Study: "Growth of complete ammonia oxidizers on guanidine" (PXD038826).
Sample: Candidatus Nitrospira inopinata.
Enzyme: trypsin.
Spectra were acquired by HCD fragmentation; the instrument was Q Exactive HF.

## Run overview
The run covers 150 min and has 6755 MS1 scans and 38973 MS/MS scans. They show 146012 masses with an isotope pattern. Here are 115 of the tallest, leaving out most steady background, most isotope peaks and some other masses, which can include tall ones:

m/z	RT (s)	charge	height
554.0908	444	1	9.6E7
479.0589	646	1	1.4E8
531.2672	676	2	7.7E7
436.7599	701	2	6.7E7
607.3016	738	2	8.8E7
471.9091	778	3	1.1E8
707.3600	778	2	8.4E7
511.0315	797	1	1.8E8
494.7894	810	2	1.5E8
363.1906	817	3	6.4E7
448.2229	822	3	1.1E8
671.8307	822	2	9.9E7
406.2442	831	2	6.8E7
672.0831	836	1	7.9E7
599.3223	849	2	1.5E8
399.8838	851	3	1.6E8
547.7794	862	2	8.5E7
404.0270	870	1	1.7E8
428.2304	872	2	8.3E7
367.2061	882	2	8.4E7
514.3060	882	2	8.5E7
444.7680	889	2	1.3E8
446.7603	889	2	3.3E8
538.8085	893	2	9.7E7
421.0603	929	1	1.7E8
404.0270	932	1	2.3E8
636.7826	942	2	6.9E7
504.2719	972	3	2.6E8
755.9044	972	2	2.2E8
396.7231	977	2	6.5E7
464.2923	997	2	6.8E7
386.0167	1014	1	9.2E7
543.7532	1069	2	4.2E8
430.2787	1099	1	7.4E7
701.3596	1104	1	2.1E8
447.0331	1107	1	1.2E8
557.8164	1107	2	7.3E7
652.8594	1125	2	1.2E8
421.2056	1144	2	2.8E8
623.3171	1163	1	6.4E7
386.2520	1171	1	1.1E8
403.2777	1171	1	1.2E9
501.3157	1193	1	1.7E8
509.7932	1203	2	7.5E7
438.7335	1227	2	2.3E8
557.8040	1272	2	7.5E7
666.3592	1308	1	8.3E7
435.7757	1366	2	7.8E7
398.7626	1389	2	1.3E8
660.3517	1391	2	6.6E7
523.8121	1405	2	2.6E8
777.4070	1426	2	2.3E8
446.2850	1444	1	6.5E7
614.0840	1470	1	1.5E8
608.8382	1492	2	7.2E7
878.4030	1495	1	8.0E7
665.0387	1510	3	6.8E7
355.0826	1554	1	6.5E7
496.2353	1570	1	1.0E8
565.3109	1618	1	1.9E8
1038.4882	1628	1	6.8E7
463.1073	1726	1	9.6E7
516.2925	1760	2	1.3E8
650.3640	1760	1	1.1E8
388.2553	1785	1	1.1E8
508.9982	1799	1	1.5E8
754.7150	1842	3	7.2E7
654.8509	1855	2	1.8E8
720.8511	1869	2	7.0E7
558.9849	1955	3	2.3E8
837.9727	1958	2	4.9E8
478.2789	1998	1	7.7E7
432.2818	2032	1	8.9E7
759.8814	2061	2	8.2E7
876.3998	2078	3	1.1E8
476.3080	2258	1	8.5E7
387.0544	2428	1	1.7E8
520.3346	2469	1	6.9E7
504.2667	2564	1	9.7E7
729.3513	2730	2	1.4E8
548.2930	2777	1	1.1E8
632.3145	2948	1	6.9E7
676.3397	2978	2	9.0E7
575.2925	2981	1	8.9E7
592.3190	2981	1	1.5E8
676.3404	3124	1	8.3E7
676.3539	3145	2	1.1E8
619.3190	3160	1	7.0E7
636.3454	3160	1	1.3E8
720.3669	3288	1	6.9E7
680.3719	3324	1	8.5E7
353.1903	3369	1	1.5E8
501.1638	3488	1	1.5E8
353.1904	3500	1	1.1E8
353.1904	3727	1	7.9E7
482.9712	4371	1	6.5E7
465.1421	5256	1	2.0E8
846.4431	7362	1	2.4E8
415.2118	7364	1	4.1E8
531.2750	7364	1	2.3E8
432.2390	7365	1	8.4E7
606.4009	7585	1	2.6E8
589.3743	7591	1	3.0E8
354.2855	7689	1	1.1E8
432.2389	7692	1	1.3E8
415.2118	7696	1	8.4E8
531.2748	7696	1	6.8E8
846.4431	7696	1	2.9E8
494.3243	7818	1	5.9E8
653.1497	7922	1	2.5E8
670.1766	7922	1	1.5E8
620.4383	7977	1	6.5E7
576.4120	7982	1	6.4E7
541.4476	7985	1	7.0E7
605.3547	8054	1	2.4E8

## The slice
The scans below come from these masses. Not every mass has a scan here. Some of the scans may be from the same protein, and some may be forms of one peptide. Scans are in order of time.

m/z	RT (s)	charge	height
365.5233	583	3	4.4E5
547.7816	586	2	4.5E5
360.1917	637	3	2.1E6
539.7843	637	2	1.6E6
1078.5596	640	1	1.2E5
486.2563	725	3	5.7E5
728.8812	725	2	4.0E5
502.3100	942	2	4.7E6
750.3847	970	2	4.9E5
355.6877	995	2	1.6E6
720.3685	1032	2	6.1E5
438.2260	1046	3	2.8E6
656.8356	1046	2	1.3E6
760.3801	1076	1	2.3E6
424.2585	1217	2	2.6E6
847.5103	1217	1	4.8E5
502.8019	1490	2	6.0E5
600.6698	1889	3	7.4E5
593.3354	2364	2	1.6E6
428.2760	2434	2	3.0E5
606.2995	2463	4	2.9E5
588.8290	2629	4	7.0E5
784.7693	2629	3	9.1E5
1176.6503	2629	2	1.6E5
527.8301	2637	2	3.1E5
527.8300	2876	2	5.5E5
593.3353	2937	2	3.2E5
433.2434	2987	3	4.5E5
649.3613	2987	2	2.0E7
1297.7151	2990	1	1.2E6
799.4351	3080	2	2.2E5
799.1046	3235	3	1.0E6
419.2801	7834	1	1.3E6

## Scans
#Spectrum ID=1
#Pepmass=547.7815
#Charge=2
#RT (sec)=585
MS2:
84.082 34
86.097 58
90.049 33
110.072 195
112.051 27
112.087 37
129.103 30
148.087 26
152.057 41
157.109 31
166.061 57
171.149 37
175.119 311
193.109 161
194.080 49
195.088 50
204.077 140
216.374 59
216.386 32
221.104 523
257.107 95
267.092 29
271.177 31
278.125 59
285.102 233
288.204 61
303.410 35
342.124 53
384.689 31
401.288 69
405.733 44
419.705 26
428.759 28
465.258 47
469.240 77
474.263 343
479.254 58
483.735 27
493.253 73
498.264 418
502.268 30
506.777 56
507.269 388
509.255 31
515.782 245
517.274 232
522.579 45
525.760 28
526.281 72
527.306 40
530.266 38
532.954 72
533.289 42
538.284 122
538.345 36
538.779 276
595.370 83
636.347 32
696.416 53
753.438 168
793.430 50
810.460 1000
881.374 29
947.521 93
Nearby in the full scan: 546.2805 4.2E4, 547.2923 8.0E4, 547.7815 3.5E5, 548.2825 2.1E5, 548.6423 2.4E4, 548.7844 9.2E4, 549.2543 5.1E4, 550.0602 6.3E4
Matches:
#1 M(+15.99)HGGTGHLIR 99%
Protein: Periplasmic heavy metal sensor (NITINOP_2655, A0A0S4KYV7, Candidatus Nitrospira)
Assigned peaks: y1 = 175.119 | y2 = 288.204 | y3 = 401.288 | y4 = 538.345 | y5 = 595.370 | y6 = 696.416 | y7 = 753.438 | y8 = 810.460 | y8 2+ = 405.733 | y9 = 947.521 | y9 2+ = 474.263 | b2 = 285.102 | b3 = 342.124 | y1-H2O = 157.109 | y2-NH3 = 271.177 | y8-NH3 = 793.430 | y9-H2O 2+ = 465.258 | b2-CH4SO = 221.104 | b2-H2O = 267.092 | b3-CH4SO = 278.125 | a2 = 257.107 | parent-CH4SO 2+ = 515.782 | parent-H2O 2+ = 538.779 | int(HG) = 195.088 | immonium L/I = 86.097 | immonium H = 110.072 | immonium R-NH3 = 112.087

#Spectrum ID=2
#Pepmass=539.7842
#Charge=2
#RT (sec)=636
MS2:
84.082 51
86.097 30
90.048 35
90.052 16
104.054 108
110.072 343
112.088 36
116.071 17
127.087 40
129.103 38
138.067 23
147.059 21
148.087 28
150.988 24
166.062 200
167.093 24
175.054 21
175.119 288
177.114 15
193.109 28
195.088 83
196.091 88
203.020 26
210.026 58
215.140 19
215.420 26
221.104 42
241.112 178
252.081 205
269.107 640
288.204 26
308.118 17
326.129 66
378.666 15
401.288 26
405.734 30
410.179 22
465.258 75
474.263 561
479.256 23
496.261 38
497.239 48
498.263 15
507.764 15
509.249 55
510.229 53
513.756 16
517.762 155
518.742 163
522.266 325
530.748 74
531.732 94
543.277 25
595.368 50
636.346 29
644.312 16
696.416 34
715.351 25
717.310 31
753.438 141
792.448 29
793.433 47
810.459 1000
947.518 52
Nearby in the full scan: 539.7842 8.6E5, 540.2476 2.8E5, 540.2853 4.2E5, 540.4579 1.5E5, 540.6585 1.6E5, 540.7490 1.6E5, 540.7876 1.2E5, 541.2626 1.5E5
Against scan 1, this peptide measures about 15.99 Da lighter. The peaks in common include that scan's y3, y5, y6, y7, y8, y8 2+, y9 and y9 2+. Moved by the same mass: scan 1's b2 to 269.107, b3 to 326.129.
Matches:
#1 MHGGTGHLIR 99%
Protein: Periplasmic heavy metal sensor (NITINOP_2655, A0A0S4KYV7, Candidatus Nitrospira)
Assigned peaks: y1 = 175.119 | y2 = 288.204 | y3 = 401.288 | y5 = 595.368 | y6 = 696.416 | y7 = 753.438 | y8 = 810.459 | y8 2+ = 405.734 | y9 = 947.518 | y9 2+ = 474.263 | b2 = 269.107 | b3 = 326.129 | y8-H2O = 792.448 | y8-NH3 = 793.433 | y9-H2O 2+ = 465.258 | b3-H2O = 308.118 | a2 = 241.112 | int(HG-CO) = 167.093 | int(HG) = 195.088 | immonium L/I = 86.097 | immonium M = 104.054 | immonium H = 110.072 | immonium R-NH3 = 112.088

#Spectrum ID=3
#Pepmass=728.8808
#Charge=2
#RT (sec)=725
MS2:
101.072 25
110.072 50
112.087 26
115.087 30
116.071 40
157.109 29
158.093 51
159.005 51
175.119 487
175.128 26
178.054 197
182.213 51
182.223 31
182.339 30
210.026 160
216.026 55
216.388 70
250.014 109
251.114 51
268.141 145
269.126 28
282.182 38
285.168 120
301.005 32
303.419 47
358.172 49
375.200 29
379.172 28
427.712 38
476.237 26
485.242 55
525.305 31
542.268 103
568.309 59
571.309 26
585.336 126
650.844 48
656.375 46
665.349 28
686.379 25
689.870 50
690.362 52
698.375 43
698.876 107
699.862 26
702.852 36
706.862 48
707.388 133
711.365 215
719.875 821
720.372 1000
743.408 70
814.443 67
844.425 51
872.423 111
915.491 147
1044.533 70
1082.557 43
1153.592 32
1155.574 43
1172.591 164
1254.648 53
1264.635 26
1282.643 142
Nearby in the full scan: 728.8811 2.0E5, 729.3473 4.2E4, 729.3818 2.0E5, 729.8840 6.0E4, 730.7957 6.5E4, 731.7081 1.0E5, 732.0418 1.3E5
Matches:
#1 QRQETASAPLAER 99%
Protein: Replication-associated recombination protein A (rarA, A0A0S4KUE5, Candidatus Nitrospira)
Assigned peaks: y1 = 175.119 | y3 = 375.200 | y5 = 585.336 | y6 = 656.375 | y7 = 743.408 | y8 = 814.443 | y9 = 915.491 | y10 = 1044.533 | y11 = 1172.591 | b2 = 285.168 | b4 = 542.268 | b8 = 872.423 | b9 2+ = 485.242 | b10 = 1082.557 | b11 = 1153.592 | b12 = 1282.643 | y1-H2O = 157.109 | y1-NH3 = 158.093 | y3-NH3 = 358.172 | y5-NH3 = 568.309 | y11-NH3 = 1155.574 | b2-NH3 = 268.141 | b8-H2O 2+ = 427.712 | b9-H2O 2+ = 476.237 | b12-H2O = 1264.635 | a1 = 101.072 | a8 = 844.425 | a12 = 1254.648 | parent-H2O 2+ = 719.875 | parent-NH3 2+ = 720.372 | int(APL) = 282.182 | immonium R-NH3 = 112.087

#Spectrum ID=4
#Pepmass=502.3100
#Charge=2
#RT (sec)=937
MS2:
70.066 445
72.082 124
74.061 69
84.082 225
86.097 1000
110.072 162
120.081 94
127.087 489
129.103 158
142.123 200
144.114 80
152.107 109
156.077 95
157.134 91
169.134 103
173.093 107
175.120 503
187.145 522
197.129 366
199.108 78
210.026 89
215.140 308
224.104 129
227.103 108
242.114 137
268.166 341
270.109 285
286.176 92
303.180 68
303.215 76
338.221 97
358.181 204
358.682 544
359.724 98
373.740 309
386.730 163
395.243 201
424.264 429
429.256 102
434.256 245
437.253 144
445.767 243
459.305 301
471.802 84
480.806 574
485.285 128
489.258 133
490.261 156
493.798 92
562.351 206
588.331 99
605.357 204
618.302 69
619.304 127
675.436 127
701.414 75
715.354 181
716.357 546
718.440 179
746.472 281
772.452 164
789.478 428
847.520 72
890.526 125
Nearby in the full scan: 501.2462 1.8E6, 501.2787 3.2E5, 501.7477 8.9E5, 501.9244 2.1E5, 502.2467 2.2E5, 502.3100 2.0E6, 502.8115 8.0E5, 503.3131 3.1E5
Matches:
#1 LTALK(+43.01)MKR 90%
Protein: Periplasmic heavy metal sensor (NITINOP_2655, A0A0S4KYV7, Candidatus Nitrospira)
Assigned peaks: y1 = 175.120 | y2 = 303.215 | y3 = 434.256 | y4 = 605.357 | y4 2+ = 303.180 | y5 = 718.440 | y5 2+ = 359.724 | y6 = 789.478 | y6 2+ = 395.243 | y7 = 890.526 | y7 2+ = 445.767 | b2 = 215.140 | b3 = 286.176 | y4-NH3 = 588.331 | y6-NH3 = 772.452 | y6-NH3 2+ = 386.730 | y7-NH3 2+ = 437.253 | b2-H2O = 197.129 | b3-H2O = 268.166 | a2 = 187.145 | parent-NH3 2+ = 493.798 | int(TA) = 173.093 | immonium T = 74.061 | immonium K-NH3 = 84.082 | immonium L/I = 86.097

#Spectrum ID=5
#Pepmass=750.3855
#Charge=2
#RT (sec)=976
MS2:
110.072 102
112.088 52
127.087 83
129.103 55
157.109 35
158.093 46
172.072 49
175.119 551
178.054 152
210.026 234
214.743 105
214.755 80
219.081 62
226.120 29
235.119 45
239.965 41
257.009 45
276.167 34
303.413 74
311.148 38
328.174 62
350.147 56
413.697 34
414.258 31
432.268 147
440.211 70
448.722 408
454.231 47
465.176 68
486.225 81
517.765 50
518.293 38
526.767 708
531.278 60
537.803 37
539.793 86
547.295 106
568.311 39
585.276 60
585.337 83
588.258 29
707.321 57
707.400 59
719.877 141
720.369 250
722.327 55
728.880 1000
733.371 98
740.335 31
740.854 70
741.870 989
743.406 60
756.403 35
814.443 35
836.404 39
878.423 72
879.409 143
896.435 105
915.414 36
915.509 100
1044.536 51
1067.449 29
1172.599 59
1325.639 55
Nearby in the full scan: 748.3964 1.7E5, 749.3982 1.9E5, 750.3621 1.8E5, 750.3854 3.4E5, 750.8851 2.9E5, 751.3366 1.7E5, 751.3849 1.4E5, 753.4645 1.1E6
Relative to scan 3, this peptide measures about 43.01 Da heavier. Shared peaks include that scan's y1, y5, y7, y8, y10 and y11. Moved by the same mass: that scan's b2 to 328.174, b4 to 585.276, b12 to 1325.639.
Matches:
#1 (+43.01)-QRQETASAPLAER 90%
Protein: Replication-associated recombination protein A (rarA, A0A0S4KUE5, Candidatus Nitrospira)
Assigned peaks: y1 = 175.119 | y5 = 585.337 | y7 = 743.406 | y8 = 814.443 | y10 = 1044.536 | y11 = 1172.599 | b1 = 172.072 | b2 = 328.174 | b4 = 585.276 | b12 = 1325.639 | y1-H2O = 157.109 | y1-NH3 = 158.093 | y5-NH3 = 568.311 | b2-NH3 = 311.148 | b6-NH3 = 740.335 | b7-H2O 2+ = 413.697 | parent-NH3 2+ = 741.870 | immonium R-NH3 = 112.088

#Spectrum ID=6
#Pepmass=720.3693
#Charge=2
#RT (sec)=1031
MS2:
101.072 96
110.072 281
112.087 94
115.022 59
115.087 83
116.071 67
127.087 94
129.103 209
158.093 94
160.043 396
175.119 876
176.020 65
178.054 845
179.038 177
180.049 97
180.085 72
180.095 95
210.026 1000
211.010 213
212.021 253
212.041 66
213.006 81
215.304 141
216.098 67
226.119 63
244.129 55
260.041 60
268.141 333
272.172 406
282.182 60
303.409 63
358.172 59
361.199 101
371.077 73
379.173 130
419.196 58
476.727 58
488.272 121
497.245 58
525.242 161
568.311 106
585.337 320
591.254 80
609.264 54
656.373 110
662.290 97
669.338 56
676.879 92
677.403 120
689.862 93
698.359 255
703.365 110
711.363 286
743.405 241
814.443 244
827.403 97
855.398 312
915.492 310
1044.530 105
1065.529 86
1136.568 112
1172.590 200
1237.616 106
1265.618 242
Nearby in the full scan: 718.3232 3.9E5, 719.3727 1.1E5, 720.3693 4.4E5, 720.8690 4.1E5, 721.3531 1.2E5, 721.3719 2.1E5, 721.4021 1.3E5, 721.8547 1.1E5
Against scan 3, the neutral mass is about 17.02 Da lighter. The peaks in common include scan 3's y1, y5, y6, y7, y8, y9, y10 and y11. Moved by the same mass, divided by the ion's charge: that scan's b2 to 268.141, b4 to 525.242, b8 to 855.398, b9 2+ to 476.727, b10 to 1065.529.
Matches:
#1 (-17.03)-QRQETASAPLAER 99%
Protein: Replication-associated recombination protein A (rarA, A0A0S4KUE5, Candidatus Nitrospira)
Assigned peaks: y1 = 175.119 | y5 = 585.337 | y6 = 656.373 | y7 = 743.405 | y8 = 814.443 | y9 = 915.492 | y10 = 1044.530 | y11 = 1172.590 | b2 = 268.141 | b4 = 525.242 | b8 = 855.398 | b9 2+ = 476.727 | b10 = 1065.529 | b11 = 1136.568 | b12 = 1265.618 | y1-NH3 = 158.093 | y3-NH3 = 358.172 | y5-NH3 = 568.311 | b3-NH3 = 379.173 | b5-NH3 = 609.264 | b8-H2O 2+ = 419.196 | a4 = 497.245 | a8 = 827.403 | a12 = 1237.616 | parent-H2O 2+ = 711.363 | int(APL) = 282.182 | immonium Q = 101.072 | immonium R-NH3 = 112.087

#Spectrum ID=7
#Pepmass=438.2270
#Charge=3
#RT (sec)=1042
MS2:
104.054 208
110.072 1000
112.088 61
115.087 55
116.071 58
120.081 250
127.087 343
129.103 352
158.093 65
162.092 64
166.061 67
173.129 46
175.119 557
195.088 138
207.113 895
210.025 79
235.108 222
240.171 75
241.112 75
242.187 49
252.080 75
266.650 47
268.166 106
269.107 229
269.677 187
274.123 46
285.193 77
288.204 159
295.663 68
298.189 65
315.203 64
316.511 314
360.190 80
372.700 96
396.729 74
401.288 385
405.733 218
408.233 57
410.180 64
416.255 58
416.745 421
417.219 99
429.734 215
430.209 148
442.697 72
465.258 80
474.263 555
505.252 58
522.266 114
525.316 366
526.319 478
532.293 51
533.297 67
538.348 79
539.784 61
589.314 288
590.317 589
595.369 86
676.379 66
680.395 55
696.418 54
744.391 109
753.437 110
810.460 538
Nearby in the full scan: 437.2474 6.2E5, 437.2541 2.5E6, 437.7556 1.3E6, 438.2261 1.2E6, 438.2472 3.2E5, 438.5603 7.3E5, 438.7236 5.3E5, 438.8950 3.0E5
Against scan 2, this peptide measures about 234.11 Da heavier. Recurring here: scan 2's y2, y3, y5, y6, y7, y8, y8 2+ and y9 2+.
Matches:
#1 SFMHGGTGHLIR 99%
Protein: Periplasmic heavy metal sensor (NITINOP_2655, A0A0S4KYV7, Candidatus Nitrospira)
Assigned peaks: y1 = 175.119 | y2 = 288.204 | y3 = 401.288 | y4 = 538.348 | y4 2+ = 269.677 | y5 = 595.369 | y5 2+ = 298.189 | y6 = 696.418 | y7 = 753.437 | y8 = 810.460 | y8 2+ = 405.733 | y9 2+ = 474.263 | y9 3+ = 316.511 | y10 2+ = 539.784 | y10 3+ = 360.190 | b2 = 235.108 | y1-NH3 = 158.093 | y8-H2O 2+ = 396.729 | y9-H2O 2+ = 465.258 | a2 = 207.113 | int(HG) = 195.088 | int(MH-CO) = 241.112 | int(MH) = 269.107 | immonium M = 104.054 | immonium H = 110.072 | immonium R-NH3 = 112.088 | immonium F = 120.081

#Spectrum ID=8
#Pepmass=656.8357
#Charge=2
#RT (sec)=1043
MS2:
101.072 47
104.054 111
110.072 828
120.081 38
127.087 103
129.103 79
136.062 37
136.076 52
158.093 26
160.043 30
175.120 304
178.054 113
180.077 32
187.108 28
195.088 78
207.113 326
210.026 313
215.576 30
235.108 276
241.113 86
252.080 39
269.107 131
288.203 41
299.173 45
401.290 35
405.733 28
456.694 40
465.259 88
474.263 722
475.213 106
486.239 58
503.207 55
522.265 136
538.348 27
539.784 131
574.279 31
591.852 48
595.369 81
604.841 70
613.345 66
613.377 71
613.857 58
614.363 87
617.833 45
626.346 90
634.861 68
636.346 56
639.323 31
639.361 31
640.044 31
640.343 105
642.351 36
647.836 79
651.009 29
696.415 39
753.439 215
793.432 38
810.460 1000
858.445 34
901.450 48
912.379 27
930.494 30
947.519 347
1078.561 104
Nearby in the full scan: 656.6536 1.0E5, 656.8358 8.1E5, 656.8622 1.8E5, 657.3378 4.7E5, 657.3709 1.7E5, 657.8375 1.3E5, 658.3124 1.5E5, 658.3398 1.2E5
The same neutral mass as scan 7, at another charge and at about the same time. The peaks in common include scan 7's y4, y5, y6, y7, y8, y8 2+, y9 2+ and y10 2+.
Matches:
#1 SFMHGGTGHLIR 99%
Protein: Periplasmic heavy metal sensor (NITINOP_2655, A0A0S4KYV7, Candidatus Nitrospira)
Assigned peaks: y1 = 175.120 | y2 = 288.203 | y3 = 401.290 | y4 = 538.348 | y5 = 595.369 | y6 = 696.415 | y7 = 753.439 | y8 = 810.460 | y8 2+ = 405.733 | y9 = 947.519 | y9 2+ = 474.263 | y10 = 1078.561 | y10 2+ = 539.784 | b2 = 235.108 | b4 = 503.207 | b9 = 912.379 | b9 2+ = 456.694 | y1-NH3 = 158.093 | y8-NH3 = 793.432 | y9-NH3 = 930.494 | y9-H2O 2+ = 465.259 | a2 = 207.113 | a4 = 475.213 | int(HG) = 195.088 | int(MH-CO) = 241.113 | int(MH) = 269.107 | immonium M = 104.054 | immonium H = 110.072 | immonium F = 120.081

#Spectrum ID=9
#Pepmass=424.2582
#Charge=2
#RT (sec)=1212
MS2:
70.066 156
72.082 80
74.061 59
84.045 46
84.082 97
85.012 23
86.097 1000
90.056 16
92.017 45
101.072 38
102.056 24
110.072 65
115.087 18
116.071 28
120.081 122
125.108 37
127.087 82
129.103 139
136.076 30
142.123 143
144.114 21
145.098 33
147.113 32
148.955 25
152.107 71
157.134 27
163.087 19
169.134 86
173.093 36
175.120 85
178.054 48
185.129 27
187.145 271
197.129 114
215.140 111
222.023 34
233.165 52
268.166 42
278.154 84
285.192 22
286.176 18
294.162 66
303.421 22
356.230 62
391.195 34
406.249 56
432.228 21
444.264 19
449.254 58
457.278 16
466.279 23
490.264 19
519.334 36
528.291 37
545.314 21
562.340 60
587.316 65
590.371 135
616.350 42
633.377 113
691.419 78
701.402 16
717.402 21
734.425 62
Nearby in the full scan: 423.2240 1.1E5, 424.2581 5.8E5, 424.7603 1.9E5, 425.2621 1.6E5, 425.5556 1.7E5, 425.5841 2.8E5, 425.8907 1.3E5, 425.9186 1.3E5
Compared with scan 4, this peptide measures about 156.10 Da lighter. The peaks in common include scan 4's b2 and b3. Shifted by that mass: that scan's y2 to 147.113 (y1 here), y3 to 278.154 (y2 here), y4 to 449.254 (y3 here), y5 to 562.340 (y4 here), y6 to 633.377 (y5 here).
Matches:
#1 LTALK(+43.01)MK 90%
Protein: Periplasmic heavy metal sensor (NITINOP_2655, A0A0S4KYV7, Candidatus Nitrospira)
Assigned peaks: y1 = 147.113 | y2 = 278.154 | y3 = 449.254 | y4 = 562.340 | y5 = 633.377 | y6 = 734.425 | b2 = 215.140 | b3 = 286.176 | b6 = 701.402 | y1-H2O = 129.103 | y3-NH3 = 432.228 | y4-NH3 = 545.314 | y5-NH3 = 616.350 | y6-NH3 = 717.402 | b2-H2O = 197.129 | b3-H2O = 268.166 | a2 = 187.145 | int(TA-CO) = 145.098 | int(AL-CO) = 157.134 | int(TA) = 173.093 | int(AL) = 185.129 | int(LK(+43.01)) = 285.192 | int(ALK(+43.01)) = 356.230 | int(TALK(+43.01)) = 457.278 | immonium T = 74.061 | immonium K-NH3 = 84.082 | immonium L/I = 86.097

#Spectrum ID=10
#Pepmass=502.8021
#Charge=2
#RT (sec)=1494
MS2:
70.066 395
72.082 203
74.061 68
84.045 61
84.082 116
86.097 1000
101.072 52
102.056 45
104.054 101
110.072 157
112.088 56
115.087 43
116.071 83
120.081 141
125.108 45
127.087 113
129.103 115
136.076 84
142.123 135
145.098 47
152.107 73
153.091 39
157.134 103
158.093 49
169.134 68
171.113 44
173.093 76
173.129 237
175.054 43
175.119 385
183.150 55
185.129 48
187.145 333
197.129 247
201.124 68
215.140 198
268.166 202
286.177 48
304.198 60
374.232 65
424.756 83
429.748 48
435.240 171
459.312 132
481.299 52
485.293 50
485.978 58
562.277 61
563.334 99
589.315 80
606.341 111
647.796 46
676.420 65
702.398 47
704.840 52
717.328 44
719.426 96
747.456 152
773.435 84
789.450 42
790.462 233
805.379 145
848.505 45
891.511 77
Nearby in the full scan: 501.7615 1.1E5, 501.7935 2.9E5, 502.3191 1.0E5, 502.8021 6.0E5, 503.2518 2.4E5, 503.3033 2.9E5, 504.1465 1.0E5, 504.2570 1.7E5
Compared with scan 4, this peptide measures about 0.98 Da heavier. Recurring here: scan 4's b2, b3 and y1. Moved by the same mass: scan 4's y4 to 606.341, y5 to 719.426, y6 to 790.462, y7 to 891.511.
Matches:
#1 LTALKM(+15.99)K(+27.99)R 65%
#2 LTALK(+27.99)M(+15.99)KR 25%
Too few site-determining ions to place the modification firmly.
Protein: Periplasmic heavy metal sensor (NITINOP_2655, A0A0S4KYV7, Candidatus Nitrospira)
Assigned peaks under the best match: y1 = 175.119 | y4 = 606.341 | y5 = 719.426 | y6 = 790.462 | y7 = 891.511 | b2 = 215.140 | b3 = 286.177 | y1-NH3 = 158.093 | y4-NH3 = 589.315 | y5-NH3 = 702.398 | y6-NH3 = 773.435 | b2-H2O = 197.129 | b3-H2O = 268.166 | a2 = 187.145 | int(TA-CO) = 145.098 | int(AL-CO) = 157.134 | int(TA) = 173.093 | int(AL) = 185.129 | immonium T = 74.061 | immonium K-NH3 = 84.082 | immonium L/I = 86.097 | immonium M = 104.054 | immonium R-NH3 = 112.088

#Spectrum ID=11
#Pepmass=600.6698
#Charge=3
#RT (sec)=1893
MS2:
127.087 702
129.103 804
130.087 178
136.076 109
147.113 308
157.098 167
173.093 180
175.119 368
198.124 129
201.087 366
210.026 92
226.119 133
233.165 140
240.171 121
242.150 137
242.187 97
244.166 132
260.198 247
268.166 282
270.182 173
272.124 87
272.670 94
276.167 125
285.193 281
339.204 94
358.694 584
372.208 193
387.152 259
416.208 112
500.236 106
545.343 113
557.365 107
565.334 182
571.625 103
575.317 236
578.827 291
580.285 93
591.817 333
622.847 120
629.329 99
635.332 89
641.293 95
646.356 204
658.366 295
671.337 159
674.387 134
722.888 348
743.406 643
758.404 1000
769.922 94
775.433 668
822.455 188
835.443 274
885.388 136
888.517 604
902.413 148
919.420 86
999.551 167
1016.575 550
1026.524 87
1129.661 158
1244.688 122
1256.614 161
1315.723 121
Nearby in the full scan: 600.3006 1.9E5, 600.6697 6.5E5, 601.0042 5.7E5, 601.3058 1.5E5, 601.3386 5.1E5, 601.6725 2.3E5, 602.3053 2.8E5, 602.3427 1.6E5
Matches:
#1 (+43.01)-IKAEADIQITEREIK 60%
#2 IK(+43.01)AEADIQITEREIK 25%
Too few site-determining ions to place the modification firmly.
Protein: Periplasmic heavy metal sensor (NITINOP_2655, A0A0S4KYV7, Candidatus Nitrospira)
Assigned peaks under the best match: y1 = 147.113 | y2 = 260.198 | y4 = 545.343 | y5 = 674.387 | y6 = 775.433 | y7 = 888.517 | y8 = 1016.575 | y9 = 1129.661 | y9 2+ = 565.334 | y10 = 1244.688 | y10 2+ = 622.847 | y11 = 1315.723 | y11 2+ = 658.366 | y12 2+ = 722.888 | y13 2+ = 758.404 | y14 2+ = 822.455 | b1 = 157.098 | b2 = 285.193 | b6 = 671.337 | y1-NH3 = 130.087 | y2-H2O = 242.187 | y8-NH3 = 999.551 | b2-NH3 = 268.166 | b3-NH3 = 339.204 | a1 = 129.103 | int(AE-CO) = 173.093 | int(AE) = 201.087 | int(IQ) = 242.150 | int(AEA) = 272.124 | int(AEAD) = 387.152

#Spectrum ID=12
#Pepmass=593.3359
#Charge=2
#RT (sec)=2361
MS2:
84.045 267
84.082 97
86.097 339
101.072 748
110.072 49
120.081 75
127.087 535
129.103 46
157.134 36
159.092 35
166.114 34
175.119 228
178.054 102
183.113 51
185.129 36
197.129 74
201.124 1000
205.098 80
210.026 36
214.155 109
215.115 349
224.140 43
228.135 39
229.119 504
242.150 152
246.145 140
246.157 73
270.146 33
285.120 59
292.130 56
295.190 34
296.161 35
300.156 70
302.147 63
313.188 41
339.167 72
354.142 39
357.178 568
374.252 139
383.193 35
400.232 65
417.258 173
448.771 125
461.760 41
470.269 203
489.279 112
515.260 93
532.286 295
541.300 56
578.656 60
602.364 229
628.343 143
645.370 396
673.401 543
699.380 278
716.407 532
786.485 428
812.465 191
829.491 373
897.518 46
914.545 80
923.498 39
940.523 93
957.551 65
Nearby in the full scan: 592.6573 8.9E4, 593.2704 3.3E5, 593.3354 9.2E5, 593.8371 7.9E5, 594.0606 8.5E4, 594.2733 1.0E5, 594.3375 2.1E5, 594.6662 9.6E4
Matches:
#1 DLQLALDK(+43.01)AR 90%
Protein: Periplasmic heavy metal sensor (NITINOP_2655, A0A0S4KYV7, Candidatus Nitrospira)
Assigned peaks: y1 = 175.119 | y2 = 246.157 | y3 = 417.258 | y4 = 532.286 | y5 = 645.370 | y6 = 716.407 | y7 = 829.491 | y8 = 957.551 | b2 = 229.119 | b3 = 357.178 | b5 = 541.300 | y3-NH3 = 400.232 | y4-NH3 = 515.260 | y5-NH3 = 628.343 | y6-NH3 = 699.380 | y7-NH3 = 812.465 | b3-H2O = 339.167 | b8-H2O 2+ = 461.760 | a2 = 201.124 | int(LA-CO) = 157.134 | int(LA) = 185.129 | int(LQ-CO) = 214.155 | int(LQ) = 242.150 | int(ALD) = 300.156 | int(QLA) = 313.188 | immonium Q-NH3 = 84.045 | immonium L/I = 86.097 | immonium Q = 101.072

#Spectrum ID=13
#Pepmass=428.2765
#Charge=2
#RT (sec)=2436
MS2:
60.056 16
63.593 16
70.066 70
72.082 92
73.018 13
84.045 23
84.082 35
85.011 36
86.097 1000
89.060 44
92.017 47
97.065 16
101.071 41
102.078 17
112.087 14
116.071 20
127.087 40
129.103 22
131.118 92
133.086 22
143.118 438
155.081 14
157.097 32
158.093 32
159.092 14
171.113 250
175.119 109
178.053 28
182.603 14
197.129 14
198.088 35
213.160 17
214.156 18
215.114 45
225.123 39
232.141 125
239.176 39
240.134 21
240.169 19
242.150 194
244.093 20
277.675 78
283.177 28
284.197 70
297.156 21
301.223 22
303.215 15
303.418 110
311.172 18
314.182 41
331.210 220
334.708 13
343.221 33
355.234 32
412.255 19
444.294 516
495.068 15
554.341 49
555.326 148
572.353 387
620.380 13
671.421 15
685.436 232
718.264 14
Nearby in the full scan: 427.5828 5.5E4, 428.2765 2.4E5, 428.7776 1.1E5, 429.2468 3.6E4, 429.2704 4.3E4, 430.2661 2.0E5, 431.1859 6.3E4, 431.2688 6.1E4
Matches:
#1 GLLQLVGR 99%
Protein: Small ribosomal subunit protein uS15 (rpsO, A0A0S4KQX5, Candidatus Nitrospira)
Assigned peaks: y1 = 175.119 | y2 = 232.141 | y3 = 331.210 | y4 = 444.294 | y5 = 572.353 | y6 = 685.436 | y6 2+ = 343.221 | b2 = 171.113 | b3 = 284.197 | b4 = 412.255 | y1-NH3 = 158.093 | y2-NH3 = 215.114 | y3-NH3 = 314.182 | y5-NH3 = 555.326 | y6-NH3 2+ = 334.708 | a2 = 143.118 | int(VG-CO) = 129.103 | int(VG) = 157.097 | int(LV) = 213.160 | int(LQ-CO) = 214.156 | int(LQ) = 242.150 | int(LLQ) = 355.234 | immonium V = 72.082 | immonium Q-NH3 = 84.045 | immonium L/I = 86.097 | immonium Q = 101.071 | immonium R-NH3 = 112.087

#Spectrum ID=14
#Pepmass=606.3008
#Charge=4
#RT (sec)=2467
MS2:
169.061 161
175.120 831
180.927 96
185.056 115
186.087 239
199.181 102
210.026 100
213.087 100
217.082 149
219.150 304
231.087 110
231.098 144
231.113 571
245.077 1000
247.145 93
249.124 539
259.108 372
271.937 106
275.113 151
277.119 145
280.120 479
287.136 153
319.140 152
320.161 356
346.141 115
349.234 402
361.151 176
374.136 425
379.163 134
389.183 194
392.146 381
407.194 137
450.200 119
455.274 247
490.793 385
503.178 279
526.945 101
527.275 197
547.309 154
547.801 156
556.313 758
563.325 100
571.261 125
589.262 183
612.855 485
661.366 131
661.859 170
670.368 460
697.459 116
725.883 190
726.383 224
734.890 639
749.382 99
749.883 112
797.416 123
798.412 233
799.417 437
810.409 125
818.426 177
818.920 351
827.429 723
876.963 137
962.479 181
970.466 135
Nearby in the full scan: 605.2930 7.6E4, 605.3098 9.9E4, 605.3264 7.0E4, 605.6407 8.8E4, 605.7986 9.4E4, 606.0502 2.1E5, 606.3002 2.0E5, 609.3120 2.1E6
Matches:
#1 EFDEFVGQEDIMAPDRPLRR selected as M+2 99%
Protein: Replication-associated recombination protein A (rarA, A0A0S4KUE5, Candidatus Nitrospira)
Assigned peaks: y1 = 175.120 | y5 = 697.459 | y5 2+ = 349.234 | y7 2+ = 455.274 | y8 2+ = 490.793 | y9 2+ = 556.313 | y10 2+ = 612.855 | y11 2+ = 670.368 | y12 2+ = 734.890 | y14 2+ = 827.429 | y15 2+ = 876.963 | b2 = 277.119 | b3 = 392.146 | y9-H2O 2+ = 547.309 | y9-NH3 2+ = 547.801 | y11-H2O 2+ = 661.366 | y11-NH3 2+ = 661.859 | y12-H2O 2+ = 725.883 | y12-NH3 2+ = 726.383 | y14-H2O 2+ = 818.426 | y14-NH3 2+ = 818.920 | b2-H2O = 259.108 | b3-H2O = 374.136 | b4-H2O = 503.178 | a2 = 249.124 | int(GQ) = 186.087 | int(PD) = 213.087 | int(DE-CO) = 217.082 | int(FV-CO) = 219.150 | int(DE) = 245.077 | int(FV) = 247.145

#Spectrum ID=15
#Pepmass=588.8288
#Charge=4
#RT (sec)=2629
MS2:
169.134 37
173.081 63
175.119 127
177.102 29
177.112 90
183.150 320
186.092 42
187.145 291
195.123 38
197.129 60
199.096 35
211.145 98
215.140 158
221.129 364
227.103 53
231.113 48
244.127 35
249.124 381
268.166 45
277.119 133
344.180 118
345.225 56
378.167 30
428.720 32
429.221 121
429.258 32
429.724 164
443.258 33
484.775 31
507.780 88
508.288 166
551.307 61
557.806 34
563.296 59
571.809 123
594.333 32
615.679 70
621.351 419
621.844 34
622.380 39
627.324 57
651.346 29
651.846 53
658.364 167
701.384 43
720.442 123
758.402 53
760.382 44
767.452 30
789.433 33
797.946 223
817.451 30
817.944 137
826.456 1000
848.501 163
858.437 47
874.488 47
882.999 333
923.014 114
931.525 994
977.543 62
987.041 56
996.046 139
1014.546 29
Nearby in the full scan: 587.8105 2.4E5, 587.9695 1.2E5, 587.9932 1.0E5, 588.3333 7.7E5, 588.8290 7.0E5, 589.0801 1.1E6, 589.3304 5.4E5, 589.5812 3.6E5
Matches:
#1 ITFEPIGPIRNHEQVLYGLR 99%
Protein: THAP4-like heme-binding domain-containing protein (NITINOP_2014, A0A0S4KV24, Candidatus Nitrospira)
Assigned peaks: y1 = 175.119 | y3 = 345.225 | y4 = 508.288 | y6 = 720.442 | y7 = 848.501 | y8 = 977.543 | y9 2+ = 557.806 | y13 2+ = 797.946 | y14 2+ = 826.456 | y14 3+ = 551.307 | y15 2+ = 882.999 | y16 2+ = 931.525 | y16 3+ = 621.351 | y17 2+ = 996.046 | b2 = 215.140 | b6 = 701.384 | b16 2+ = 923.014 | b16 3+ = 615.679 | y13-NH3 2+ = 789.433 | y14-H2O 2+ = 817.451 | y14-NH3 2+ = 817.944 | y15-NH3 2+ = 874.488 | y17-H2O 2+ = 987.041 | b2-H2O = 197.129 | a2 = 187.145 | int(PI-CO) = 183.150 | int(PI) = 211.145 | int(TF-CO) = 221.129 | int(EP) = 227.103 | int(TF-H2O) = 231.113 | int(TF) = 249.124 | int(PIG) = 268.166 | int(FE) = 277.119 | int(TFE) = 378.167

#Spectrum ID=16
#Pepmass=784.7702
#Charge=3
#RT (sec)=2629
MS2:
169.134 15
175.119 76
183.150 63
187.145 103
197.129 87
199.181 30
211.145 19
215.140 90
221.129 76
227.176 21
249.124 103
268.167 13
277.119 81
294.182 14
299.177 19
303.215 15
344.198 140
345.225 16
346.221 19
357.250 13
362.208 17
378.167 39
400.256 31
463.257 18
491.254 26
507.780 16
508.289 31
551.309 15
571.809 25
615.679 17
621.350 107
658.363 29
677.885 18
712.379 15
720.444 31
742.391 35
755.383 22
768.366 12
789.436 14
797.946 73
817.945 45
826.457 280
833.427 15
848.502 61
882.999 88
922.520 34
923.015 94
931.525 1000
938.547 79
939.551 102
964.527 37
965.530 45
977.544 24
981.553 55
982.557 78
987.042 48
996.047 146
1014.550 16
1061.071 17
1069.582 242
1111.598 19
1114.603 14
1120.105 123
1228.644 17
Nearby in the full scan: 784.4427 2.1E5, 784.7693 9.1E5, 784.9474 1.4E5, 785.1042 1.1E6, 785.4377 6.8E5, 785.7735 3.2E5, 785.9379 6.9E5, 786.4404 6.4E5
Same neutral mass as scan 15, in a different charge state and at about the same time. The peaks in common include that scan's y6, y7, y8, y13 2+, y14 2+, y15 2+, y16 2+ and y17 2+.
Matches:
#1 ITFEPIGPIRNHEQVLYGLR 99%
Protein: THAP4-like heme-binding domain-containing protein (NITINOP_2014, A0A0S4KV24, Candidatus Nitrospira)
Assigned peaks: y1 = 175.119 | y3 = 345.225 | y4 = 508.289 | y6 = 720.444 | y7 = 848.502 | y8 = 977.544 | y9 = 1114.603 | y10 = 1228.644 | y13 2+ = 797.946 | y14 2+ = 826.457 | y15 2+ = 882.999 | y16 2+ = 931.525 | y17 2+ = 996.047 | y18 2+ = 1069.582 | y19 2+ = 1120.105 | b2 = 215.140 | b3 = 362.208 | b4 = 491.254 | b16 2+ = 923.015 | y13-NH3 2+ = 789.436 | y14-NH3 2+ = 817.945 | y16-H2O 2+ = 922.520 | y17-H2O 2+ = 987.042 | y18-NH3 2+ = 1061.071 | y19-NH3 2+ = 1111.598 | b2-H2O = 197.129 | b3-H2O = 344.198 | a2 = 187.145 | a4 = 463.257 | int(PI-CO) = 183.150 | int(PI) = 211.145 | int(TF-CO) = 221.129 | int(TF) = 249.124 | int(PIG) = 268.167 | int(FE) = 277.119 | int(TFE) = 378.167

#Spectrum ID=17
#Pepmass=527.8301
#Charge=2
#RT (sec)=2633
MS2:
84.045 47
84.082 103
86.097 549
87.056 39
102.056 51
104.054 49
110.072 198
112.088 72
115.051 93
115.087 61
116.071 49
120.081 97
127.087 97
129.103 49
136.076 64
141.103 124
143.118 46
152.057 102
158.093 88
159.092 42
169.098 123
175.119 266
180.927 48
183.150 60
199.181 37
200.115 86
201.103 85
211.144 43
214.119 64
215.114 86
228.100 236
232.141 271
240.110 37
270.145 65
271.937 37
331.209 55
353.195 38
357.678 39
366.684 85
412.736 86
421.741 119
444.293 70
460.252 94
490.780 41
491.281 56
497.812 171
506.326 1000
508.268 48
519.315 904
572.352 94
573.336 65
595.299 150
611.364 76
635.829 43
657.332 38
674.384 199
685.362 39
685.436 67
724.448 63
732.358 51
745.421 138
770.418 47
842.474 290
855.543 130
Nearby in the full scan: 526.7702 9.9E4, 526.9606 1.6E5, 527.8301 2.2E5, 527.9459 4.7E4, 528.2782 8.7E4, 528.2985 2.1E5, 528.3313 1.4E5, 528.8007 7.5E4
Against scan 13, the neutral mass is about 199.11 Da heavier. Recurring here: that scan's y1, y2, y3, y4, y5 and y6. Shifted by that mass: that scan's b4 to 611.364 (b5 here).
Matches:
#1 (+43.01)-RGLLQLVGR 90%
Protein: Small ribosomal subunit protein uS15 (rpsO, A0A0S4KQX5, Candidatus Nitrospira)
Assigned peaks: y1 = 175.119 | y2 = 232.141 | y3 = 331.209 | y4 = 444.293 | y5 = 572.352 | y6 = 685.436 | y8 = 855.543 | b1 = 200.115 | b5 = 611.364 | b6 = 724.448 | y1-NH3 = 158.093 | y2-NH3 = 215.114 | b2-NH3 = 240.110 | b3-NH3 = 353.195 | parent-NH3 2+ = 519.315 | immonium Q-NH3 = 84.045 | immonium L/I = 86.097 | immonium R-NH3 = 112.088

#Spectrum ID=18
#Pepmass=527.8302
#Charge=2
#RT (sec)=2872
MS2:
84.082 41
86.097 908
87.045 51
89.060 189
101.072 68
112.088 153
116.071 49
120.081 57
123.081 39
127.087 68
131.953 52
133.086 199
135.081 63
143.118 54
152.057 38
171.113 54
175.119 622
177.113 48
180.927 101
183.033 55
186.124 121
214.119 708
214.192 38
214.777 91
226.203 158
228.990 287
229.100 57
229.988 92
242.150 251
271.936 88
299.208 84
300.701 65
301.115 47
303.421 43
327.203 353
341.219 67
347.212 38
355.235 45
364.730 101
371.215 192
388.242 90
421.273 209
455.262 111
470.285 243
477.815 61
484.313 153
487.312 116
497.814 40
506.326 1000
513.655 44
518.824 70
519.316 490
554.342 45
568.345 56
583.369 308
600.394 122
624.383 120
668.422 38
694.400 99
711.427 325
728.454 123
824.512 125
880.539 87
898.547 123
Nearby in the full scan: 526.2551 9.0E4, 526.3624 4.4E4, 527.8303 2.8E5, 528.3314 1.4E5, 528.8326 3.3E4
Matches:
#1 (+43.01)-GLLQLVGRR 90%
Protein: Small ribosomal subunit protein uS15 (rpsO, A0A0S4KQX5, Candidatus Nitrospira)
Assigned peaks: y1 = 175.119 | y3 = 388.242 | y4 = 487.312 | y5 = 600.394 | y5 2+ = 300.701 | y6 = 728.454 | y6 2+ = 364.730 | y7 2+ = 421.273 | y8 2+ = 477.815 | b2 = 214.119 | b3 = 327.203 | b4 = 455.262 | b5 = 568.345 | b8 = 880.539 | y3-NH3 = 371.215 | y4-NH3 = 470.285 | y5-NH3 = 583.369 | y6-NH3 = 711.427 | y7-NH3 = 824.512 | a2 = 186.124 | a3 = 299.208 | parent-H2O 2+ = 518.824 | parent-NH3 2+ = 519.316 | int(LQ) = 242.150 | int(QLV) = 341.219 | int(LLQ) = 355.235 | immonium L/I = 86.097 | immonium Q = 101.072 | immonium R-NH3 = 112.088

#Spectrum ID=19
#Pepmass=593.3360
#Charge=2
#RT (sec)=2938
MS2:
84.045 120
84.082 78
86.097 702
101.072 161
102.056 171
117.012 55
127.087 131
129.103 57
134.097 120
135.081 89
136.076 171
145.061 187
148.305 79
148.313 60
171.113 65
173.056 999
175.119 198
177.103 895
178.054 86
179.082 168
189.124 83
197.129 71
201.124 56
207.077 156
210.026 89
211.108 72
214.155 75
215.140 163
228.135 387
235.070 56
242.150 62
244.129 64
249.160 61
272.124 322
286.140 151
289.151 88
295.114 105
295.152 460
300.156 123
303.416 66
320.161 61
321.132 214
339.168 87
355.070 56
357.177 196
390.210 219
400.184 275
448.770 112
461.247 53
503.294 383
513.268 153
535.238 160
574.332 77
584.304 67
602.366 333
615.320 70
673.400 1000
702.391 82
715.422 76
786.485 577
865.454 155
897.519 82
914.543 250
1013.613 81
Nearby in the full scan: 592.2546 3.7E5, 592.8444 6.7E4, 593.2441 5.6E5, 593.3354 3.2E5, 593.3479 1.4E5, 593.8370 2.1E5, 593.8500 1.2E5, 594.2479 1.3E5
Matches:
#1 (+43.01)-DLQLALDKAR 50%
#2 something else 50%
Protein: Periplasmic heavy metal sensor (NITINOP_2655, A0A0S4KYV7, Candidatus Nitrospira), if the peptide is right
Assigned peaks: y1 = 175.119 | y5 = 602.366 | y6 = 673.400 | y7 = 786.485 | y8 = 914.543 | b2 = 272.124 | b3 = 400.184 | b4 = 513.268 | b5 = 584.304 | y8-NH3 = 897.519 | y8-H2O 2+ = 448.770 | a2 = 244.129 | int(ALD) = 300.156 | immonium Q-NH3 = 84.045 | immonium K-NH3 = 84.082 | immonium L/I = 86.097 | immonium Q = 101.072

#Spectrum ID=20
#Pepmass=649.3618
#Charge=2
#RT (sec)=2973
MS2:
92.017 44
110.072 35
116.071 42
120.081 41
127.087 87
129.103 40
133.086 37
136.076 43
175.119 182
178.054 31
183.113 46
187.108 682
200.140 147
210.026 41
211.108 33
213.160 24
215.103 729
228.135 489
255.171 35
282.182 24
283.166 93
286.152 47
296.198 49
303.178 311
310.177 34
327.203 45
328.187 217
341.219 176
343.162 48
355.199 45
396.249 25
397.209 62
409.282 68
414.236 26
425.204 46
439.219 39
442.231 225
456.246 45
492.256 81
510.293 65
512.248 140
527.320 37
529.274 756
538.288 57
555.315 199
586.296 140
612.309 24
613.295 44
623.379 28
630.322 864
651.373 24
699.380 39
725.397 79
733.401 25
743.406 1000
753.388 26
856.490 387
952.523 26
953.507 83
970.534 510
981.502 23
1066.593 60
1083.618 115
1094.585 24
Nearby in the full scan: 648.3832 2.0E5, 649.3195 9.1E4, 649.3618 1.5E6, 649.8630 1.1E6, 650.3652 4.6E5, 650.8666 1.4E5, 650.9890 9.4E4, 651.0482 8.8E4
Matches:
#1 DVLNLLTPEQR 99%
Protein: Periplasmic heavy metal sensor (NITINOP_2655, A0A0S4KYV7, Candidatus Nitrospira)
Assigned peaks: y1 = 175.119 | y2 = 303.178 | y4 = 529.274 | y5 = 630.322 | y6 = 743.406 | y7 = 856.490 | y8 = 970.534 | y9 = 1083.618 | b2 = 215.103 | b3 = 328.187 | b4 = 442.231 | b5 = 555.315 | y2-NH3 = 286.152 | y4-NH3 = 512.248 | y5-H2O = 612.309 | y5-NH3 = 613.295 | y6-H2O = 725.397 | y8-H2O = 952.523 | y8-NH3 = 953.507 | y9-NH3 = 1066.593 | b3-H2O = 310.177 | b4-NH3 = 425.204 | b5-NH3 = 538.288 | b6-NH3 = 651.373 | a2 = 187.108 | a4 = 414.236 | a5 = 527.320 | int(LN-CO) = 200.140 | int(VL) = 213.160 | int(LN) = 228.135 | int(VLN) = 327.203 | int(LNL) = 341.219

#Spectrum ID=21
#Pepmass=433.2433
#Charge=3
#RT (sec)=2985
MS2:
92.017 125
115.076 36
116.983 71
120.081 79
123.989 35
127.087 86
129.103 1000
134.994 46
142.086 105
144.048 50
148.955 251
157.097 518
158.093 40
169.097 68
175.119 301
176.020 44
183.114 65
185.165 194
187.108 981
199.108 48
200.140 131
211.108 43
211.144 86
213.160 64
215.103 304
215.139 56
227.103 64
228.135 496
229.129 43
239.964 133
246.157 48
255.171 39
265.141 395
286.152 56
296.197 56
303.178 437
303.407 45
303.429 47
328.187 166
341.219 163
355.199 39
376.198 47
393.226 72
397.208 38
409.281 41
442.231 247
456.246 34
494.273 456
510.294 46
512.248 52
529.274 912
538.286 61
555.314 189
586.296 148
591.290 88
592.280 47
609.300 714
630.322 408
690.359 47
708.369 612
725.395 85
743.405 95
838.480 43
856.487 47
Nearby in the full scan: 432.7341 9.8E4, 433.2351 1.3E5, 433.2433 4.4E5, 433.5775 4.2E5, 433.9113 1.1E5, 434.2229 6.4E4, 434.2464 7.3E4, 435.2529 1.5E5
Same neutral mass as scan 20, at another charge and at about the same time. Recurring here: that scan's b4, b5, y1, y2, y4, y5, y6 and y7.
Matches:
#1 DVLNLLTPEQR 99%
Protein: Periplasmic heavy metal sensor (NITINOP_2655, A0A0S4KYV7, Candidatus Nitrospira)
Assigned peaks: y1 = 175.119 | y2 = 303.178 | y4 = 529.274 | y4 2+ = 265.141 | y5 = 630.322 | y6 = 743.405 | y7 = 856.487 | b2 = 215.103 | b3 = 328.187 | b4 = 442.231 | b5 = 555.314 | y1-NH3 = 158.093 | y2-NH3 = 286.152 | y4-NH3 = 512.248 | y6-H2O = 725.395 | y7-H2O = 838.480 | b5-NH3 = 538.286 | a2 = 187.108 | int(VL-CO) = 185.165 | int(TP) = 199.108 | int(LN-CO) = 200.140 | int(VL) = 213.160 | int(LT) = 215.139 | int(PE) = 227.103 | int(LN) = 228.135 | int(LNL) = 341.219

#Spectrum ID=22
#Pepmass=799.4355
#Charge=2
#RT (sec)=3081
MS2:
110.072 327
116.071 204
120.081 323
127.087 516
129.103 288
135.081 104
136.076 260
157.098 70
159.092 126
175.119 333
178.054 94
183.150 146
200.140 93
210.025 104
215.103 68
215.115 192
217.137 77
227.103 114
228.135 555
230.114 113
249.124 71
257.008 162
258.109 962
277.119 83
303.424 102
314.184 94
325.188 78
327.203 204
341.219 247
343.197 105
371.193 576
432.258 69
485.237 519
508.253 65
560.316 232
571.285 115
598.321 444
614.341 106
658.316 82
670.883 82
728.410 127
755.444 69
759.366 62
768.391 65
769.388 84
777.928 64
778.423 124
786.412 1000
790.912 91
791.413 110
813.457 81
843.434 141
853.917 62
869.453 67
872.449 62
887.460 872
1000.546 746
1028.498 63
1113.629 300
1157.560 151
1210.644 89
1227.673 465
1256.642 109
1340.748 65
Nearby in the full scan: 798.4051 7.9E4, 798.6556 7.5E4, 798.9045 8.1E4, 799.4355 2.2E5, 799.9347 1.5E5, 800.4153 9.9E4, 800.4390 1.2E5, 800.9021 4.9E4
Matches:
#1 (+43.01)-DVLNLLTPEQREK 85%
#2 something else 15%
Protein: Periplasmic heavy metal sensor (NITINOP_2655, A0A0S4KYV7, Candidatus Nitrospira)
Assigned peaks: y3 = 432.258 | y4 = 560.316 | y6 = 786.412 | y7 = 887.460 | y8 = 1000.546 | y9 = 1113.629 | y10 = 1227.673 | y10 2+ = 614.341 | y11 = 1340.748 | y11 2+ = 670.883 | b2 = 258.109 | b3 = 371.193 | b4 = 485.237 | b5 = 598.321 | y1-H2O = 129.103 | y6-NH3 = 769.388 | y7-H2O = 869.453 | y10-NH3 = 1210.644 | a2 = 230.114 | a3 = 343.197 | parent-NH3 2+ = 790.912 | int(LN-CO) = 200.140 | int(PE) = 227.103 | int(LN) = 228.135 | int(VLN) = 327.203 | int(LNL) = 341.219 | parent-NH3 2+ isotope = 791.413

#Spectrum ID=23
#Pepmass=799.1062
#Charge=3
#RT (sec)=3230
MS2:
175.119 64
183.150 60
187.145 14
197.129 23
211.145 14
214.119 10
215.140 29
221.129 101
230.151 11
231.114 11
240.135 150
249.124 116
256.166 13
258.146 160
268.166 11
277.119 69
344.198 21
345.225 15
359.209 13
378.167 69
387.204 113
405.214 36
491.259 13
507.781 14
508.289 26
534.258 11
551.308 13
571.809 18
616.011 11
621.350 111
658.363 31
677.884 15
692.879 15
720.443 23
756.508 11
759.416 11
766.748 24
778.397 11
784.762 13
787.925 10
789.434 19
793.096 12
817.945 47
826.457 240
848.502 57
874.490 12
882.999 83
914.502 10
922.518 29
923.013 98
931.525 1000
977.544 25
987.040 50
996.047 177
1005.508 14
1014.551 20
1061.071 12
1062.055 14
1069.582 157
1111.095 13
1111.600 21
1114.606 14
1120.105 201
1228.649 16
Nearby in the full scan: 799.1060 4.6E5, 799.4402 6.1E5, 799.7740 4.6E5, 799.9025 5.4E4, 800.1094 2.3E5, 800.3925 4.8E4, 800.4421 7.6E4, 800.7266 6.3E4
Compared with scan 16, the neutral mass is about 43.01 Da heavier. Shared peaks include scan 16's y9, y10, y14 2+, y15 2+, y16 2+, y17 2+, y18 2+ and y19 2+. Shifted by that mass: that scan's b2 to 258.146, b3 to 405.214, b4 to 534.258.
Matches:
#1 (+43.01)-ITFEPIGPIRNHEQVLYGLR 85%
#2 something else 15%
Protein: THAP4-like heme-binding domain-containing protein (NITINOP_2014, A0A0S4KV24, Candidatus Nitrospira)
Assigned peaks: y1 = 175.119 | y3 = 345.225 | y4 = 508.289 | y6 = 720.443 | y7 = 848.502 | y8 = 977.544 | y9 = 1114.606 | y10 = 1228.649 | y11 2+ = 692.879 | y14 2+ = 826.457 | y15 2+ = 882.999 | y16 2+ = 931.525 | y17 2+ = 996.047 | y18 2+ = 1069.582 | y19 2+ = 1120.105 | b2 = 258.146 | b3 = 405.214 | b4 = 534.258 | b19 2+ = 1111.095 | y4-NH3 = 491.259 | y13-NH3 2+ = 789.434 | y14-NH3 2+ = 817.945 | y15-NH3 2+ = 874.490 | y16-H2O 2+ = 922.518 | y16-NH3 2+ = 923.013 | y17-H2O 2+ = 987.040 | y18-NH3 2+ = 1061.071 | y19-NH3 2+ = 1111.600 | b2-H2O = 240.135 | b3-H2O = 387.204 | a2 = 230.151 | parent-H2O 3+ = 793.096 | int(PI-CO) = 183.150 | int(PI) = 211.145 | int(TF-CO) = 221.129 | int(TF-H2O) = 231.114 | int(TF) = 249.124 | int(PIG) = 268.166 | int(FE) = 277.119 | int(TFE) = 378.167

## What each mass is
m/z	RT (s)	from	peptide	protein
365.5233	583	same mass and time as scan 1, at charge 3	M(+15.99)HGGTGHLIR	Periplasmic heavy metal sensor (A0A0S4KYV7)
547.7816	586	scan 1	M(+15.99)HGGTGHLIR	Periplasmic heavy metal sensor (A0A0S4KYV7)
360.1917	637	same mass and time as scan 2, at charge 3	MHGGTGHLIR	Periplasmic heavy metal sensor (A0A0S4KYV7)
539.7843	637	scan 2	MHGGTGHLIR	Periplasmic heavy metal sensor (A0A0S4KYV7)
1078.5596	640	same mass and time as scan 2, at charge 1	MHGGTGHLIR	Periplasmic heavy metal sensor (A0A0S4KYV7)
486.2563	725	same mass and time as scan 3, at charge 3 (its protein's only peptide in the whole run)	QRQETASAPLAER	rarA (rests on one peptide)
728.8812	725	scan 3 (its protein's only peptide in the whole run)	QRQETASAPLAER	rarA (rests on one peptide)
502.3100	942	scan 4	LTALK(+43.01)MKR	Periplasmic heavy metal sensor (A0A0S4KYV7)
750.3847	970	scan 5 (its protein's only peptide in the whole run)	(+43.01)-QRQETASAPLAER	rarA (rests on one peptide)
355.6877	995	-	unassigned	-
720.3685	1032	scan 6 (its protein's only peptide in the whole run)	(-17.03)-QRQETASAPLAER	rarA (rests on one peptide)
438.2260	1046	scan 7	SFMHGGTGHLIR	Periplasmic heavy metal sensor (A0A0S4KYV7)
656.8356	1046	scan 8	SFMHGGTGHLIR	Periplasmic heavy metal sensor (A0A0S4KYV7)
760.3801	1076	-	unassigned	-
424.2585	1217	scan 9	LTALK(+43.01)MK	Periplasmic heavy metal sensor (A0A0S4KYV7)
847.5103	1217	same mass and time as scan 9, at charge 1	LTALK(+43.01)MK	Periplasmic heavy metal sensor (A0A0S4KYV7)
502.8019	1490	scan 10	LTALKM(+15.99)K(+27.99)R (site uncertain)	Periplasmic heavy metal sensor (A0A0S4KYV7)
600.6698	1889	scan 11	(+43.01)-IKAEADIQITEREIK (site uncertain)	Periplasmic heavy metal sensor (A0A0S4KYV7)
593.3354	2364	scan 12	DLQLALDK(+43.01)AR	Periplasmic heavy metal sensor (A0A0S4KYV7)
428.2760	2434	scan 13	GLLQLVGR	rpsO
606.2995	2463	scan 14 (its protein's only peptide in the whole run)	EFDEFVGQEDIMAPDRPLRR selected as M+2	rarA (rests on one peptide)
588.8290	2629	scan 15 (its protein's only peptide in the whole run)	ITFEPIGPIRNHEQVLYGLR	THAP4-like heme-binding domain-containing protein (A0A0S4KV24) (rests on one peptide)
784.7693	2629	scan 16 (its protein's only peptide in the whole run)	ITFEPIGPIRNHEQVLYGLR	THAP4-like heme-binding domain-containing protein (A0A0S4KV24) (rests on one peptide)
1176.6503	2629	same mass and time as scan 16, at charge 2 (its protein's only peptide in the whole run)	ITFEPIGPIRNHEQVLYGLR	THAP4-like heme-binding domain-containing protein (A0A0S4KV24) (rests on one peptide)
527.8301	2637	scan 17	(+43.01)-RGLLQLVGR	rpsO
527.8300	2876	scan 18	(+43.01)-GLLQLVGRR	rpsO
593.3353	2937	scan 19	(+43.01)-DLQLALDKAR (only a guess)	Periplasmic heavy metal sensor (A0A0S4KYV7), if the peptide is right
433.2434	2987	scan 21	DVLNLLTPEQR	Periplasmic heavy metal sensor (A0A0S4KYV7)
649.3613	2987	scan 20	DVLNLLTPEQR	Periplasmic heavy metal sensor (A0A0S4KYV7)
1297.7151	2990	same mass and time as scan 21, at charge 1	DVLNLLTPEQR	Periplasmic heavy metal sensor (A0A0S4KYV7)
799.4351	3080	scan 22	(+43.01)-DVLNLLTPEQREK	Periplasmic heavy metal sensor (A0A0S4KYV7)
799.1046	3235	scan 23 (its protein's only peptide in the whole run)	(+43.01)-ITFEPIGPIRNHEQVLYGLR	THAP4-like heme-binding domain-containing protein (A0A0S4KV24) (rests on one peptide)
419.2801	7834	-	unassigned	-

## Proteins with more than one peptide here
- Scans 1, 2, 4, 7, 8, 9, 10, 11, 12, 20, 21 and 22: 8 peptides of Periplasmic heavy metal sensor (NITINOP_2655, A0A0S4KYV7, Candidatus Nitrospira). These scans cover residues 47-58, 79-103 and 132-152 of its 206 residues. Scan 19 may belong here too.
- Scans 3, 5, 6 and 14: 2 peptides of Replication-associated recombination protein A (rarA, A0A0S4KUE5, Candidatus Nitrospira). These scans cover residues 16-28 and 33-52 of its 431 residues.
- Scans 13, 17 and 18: 3 peptides of Small ribosomal subunit protein uS15 (rpsO, A0A0S4KQX5, Candidatus Nitrospira). These scans cover residues 54-63 of its 89 residues.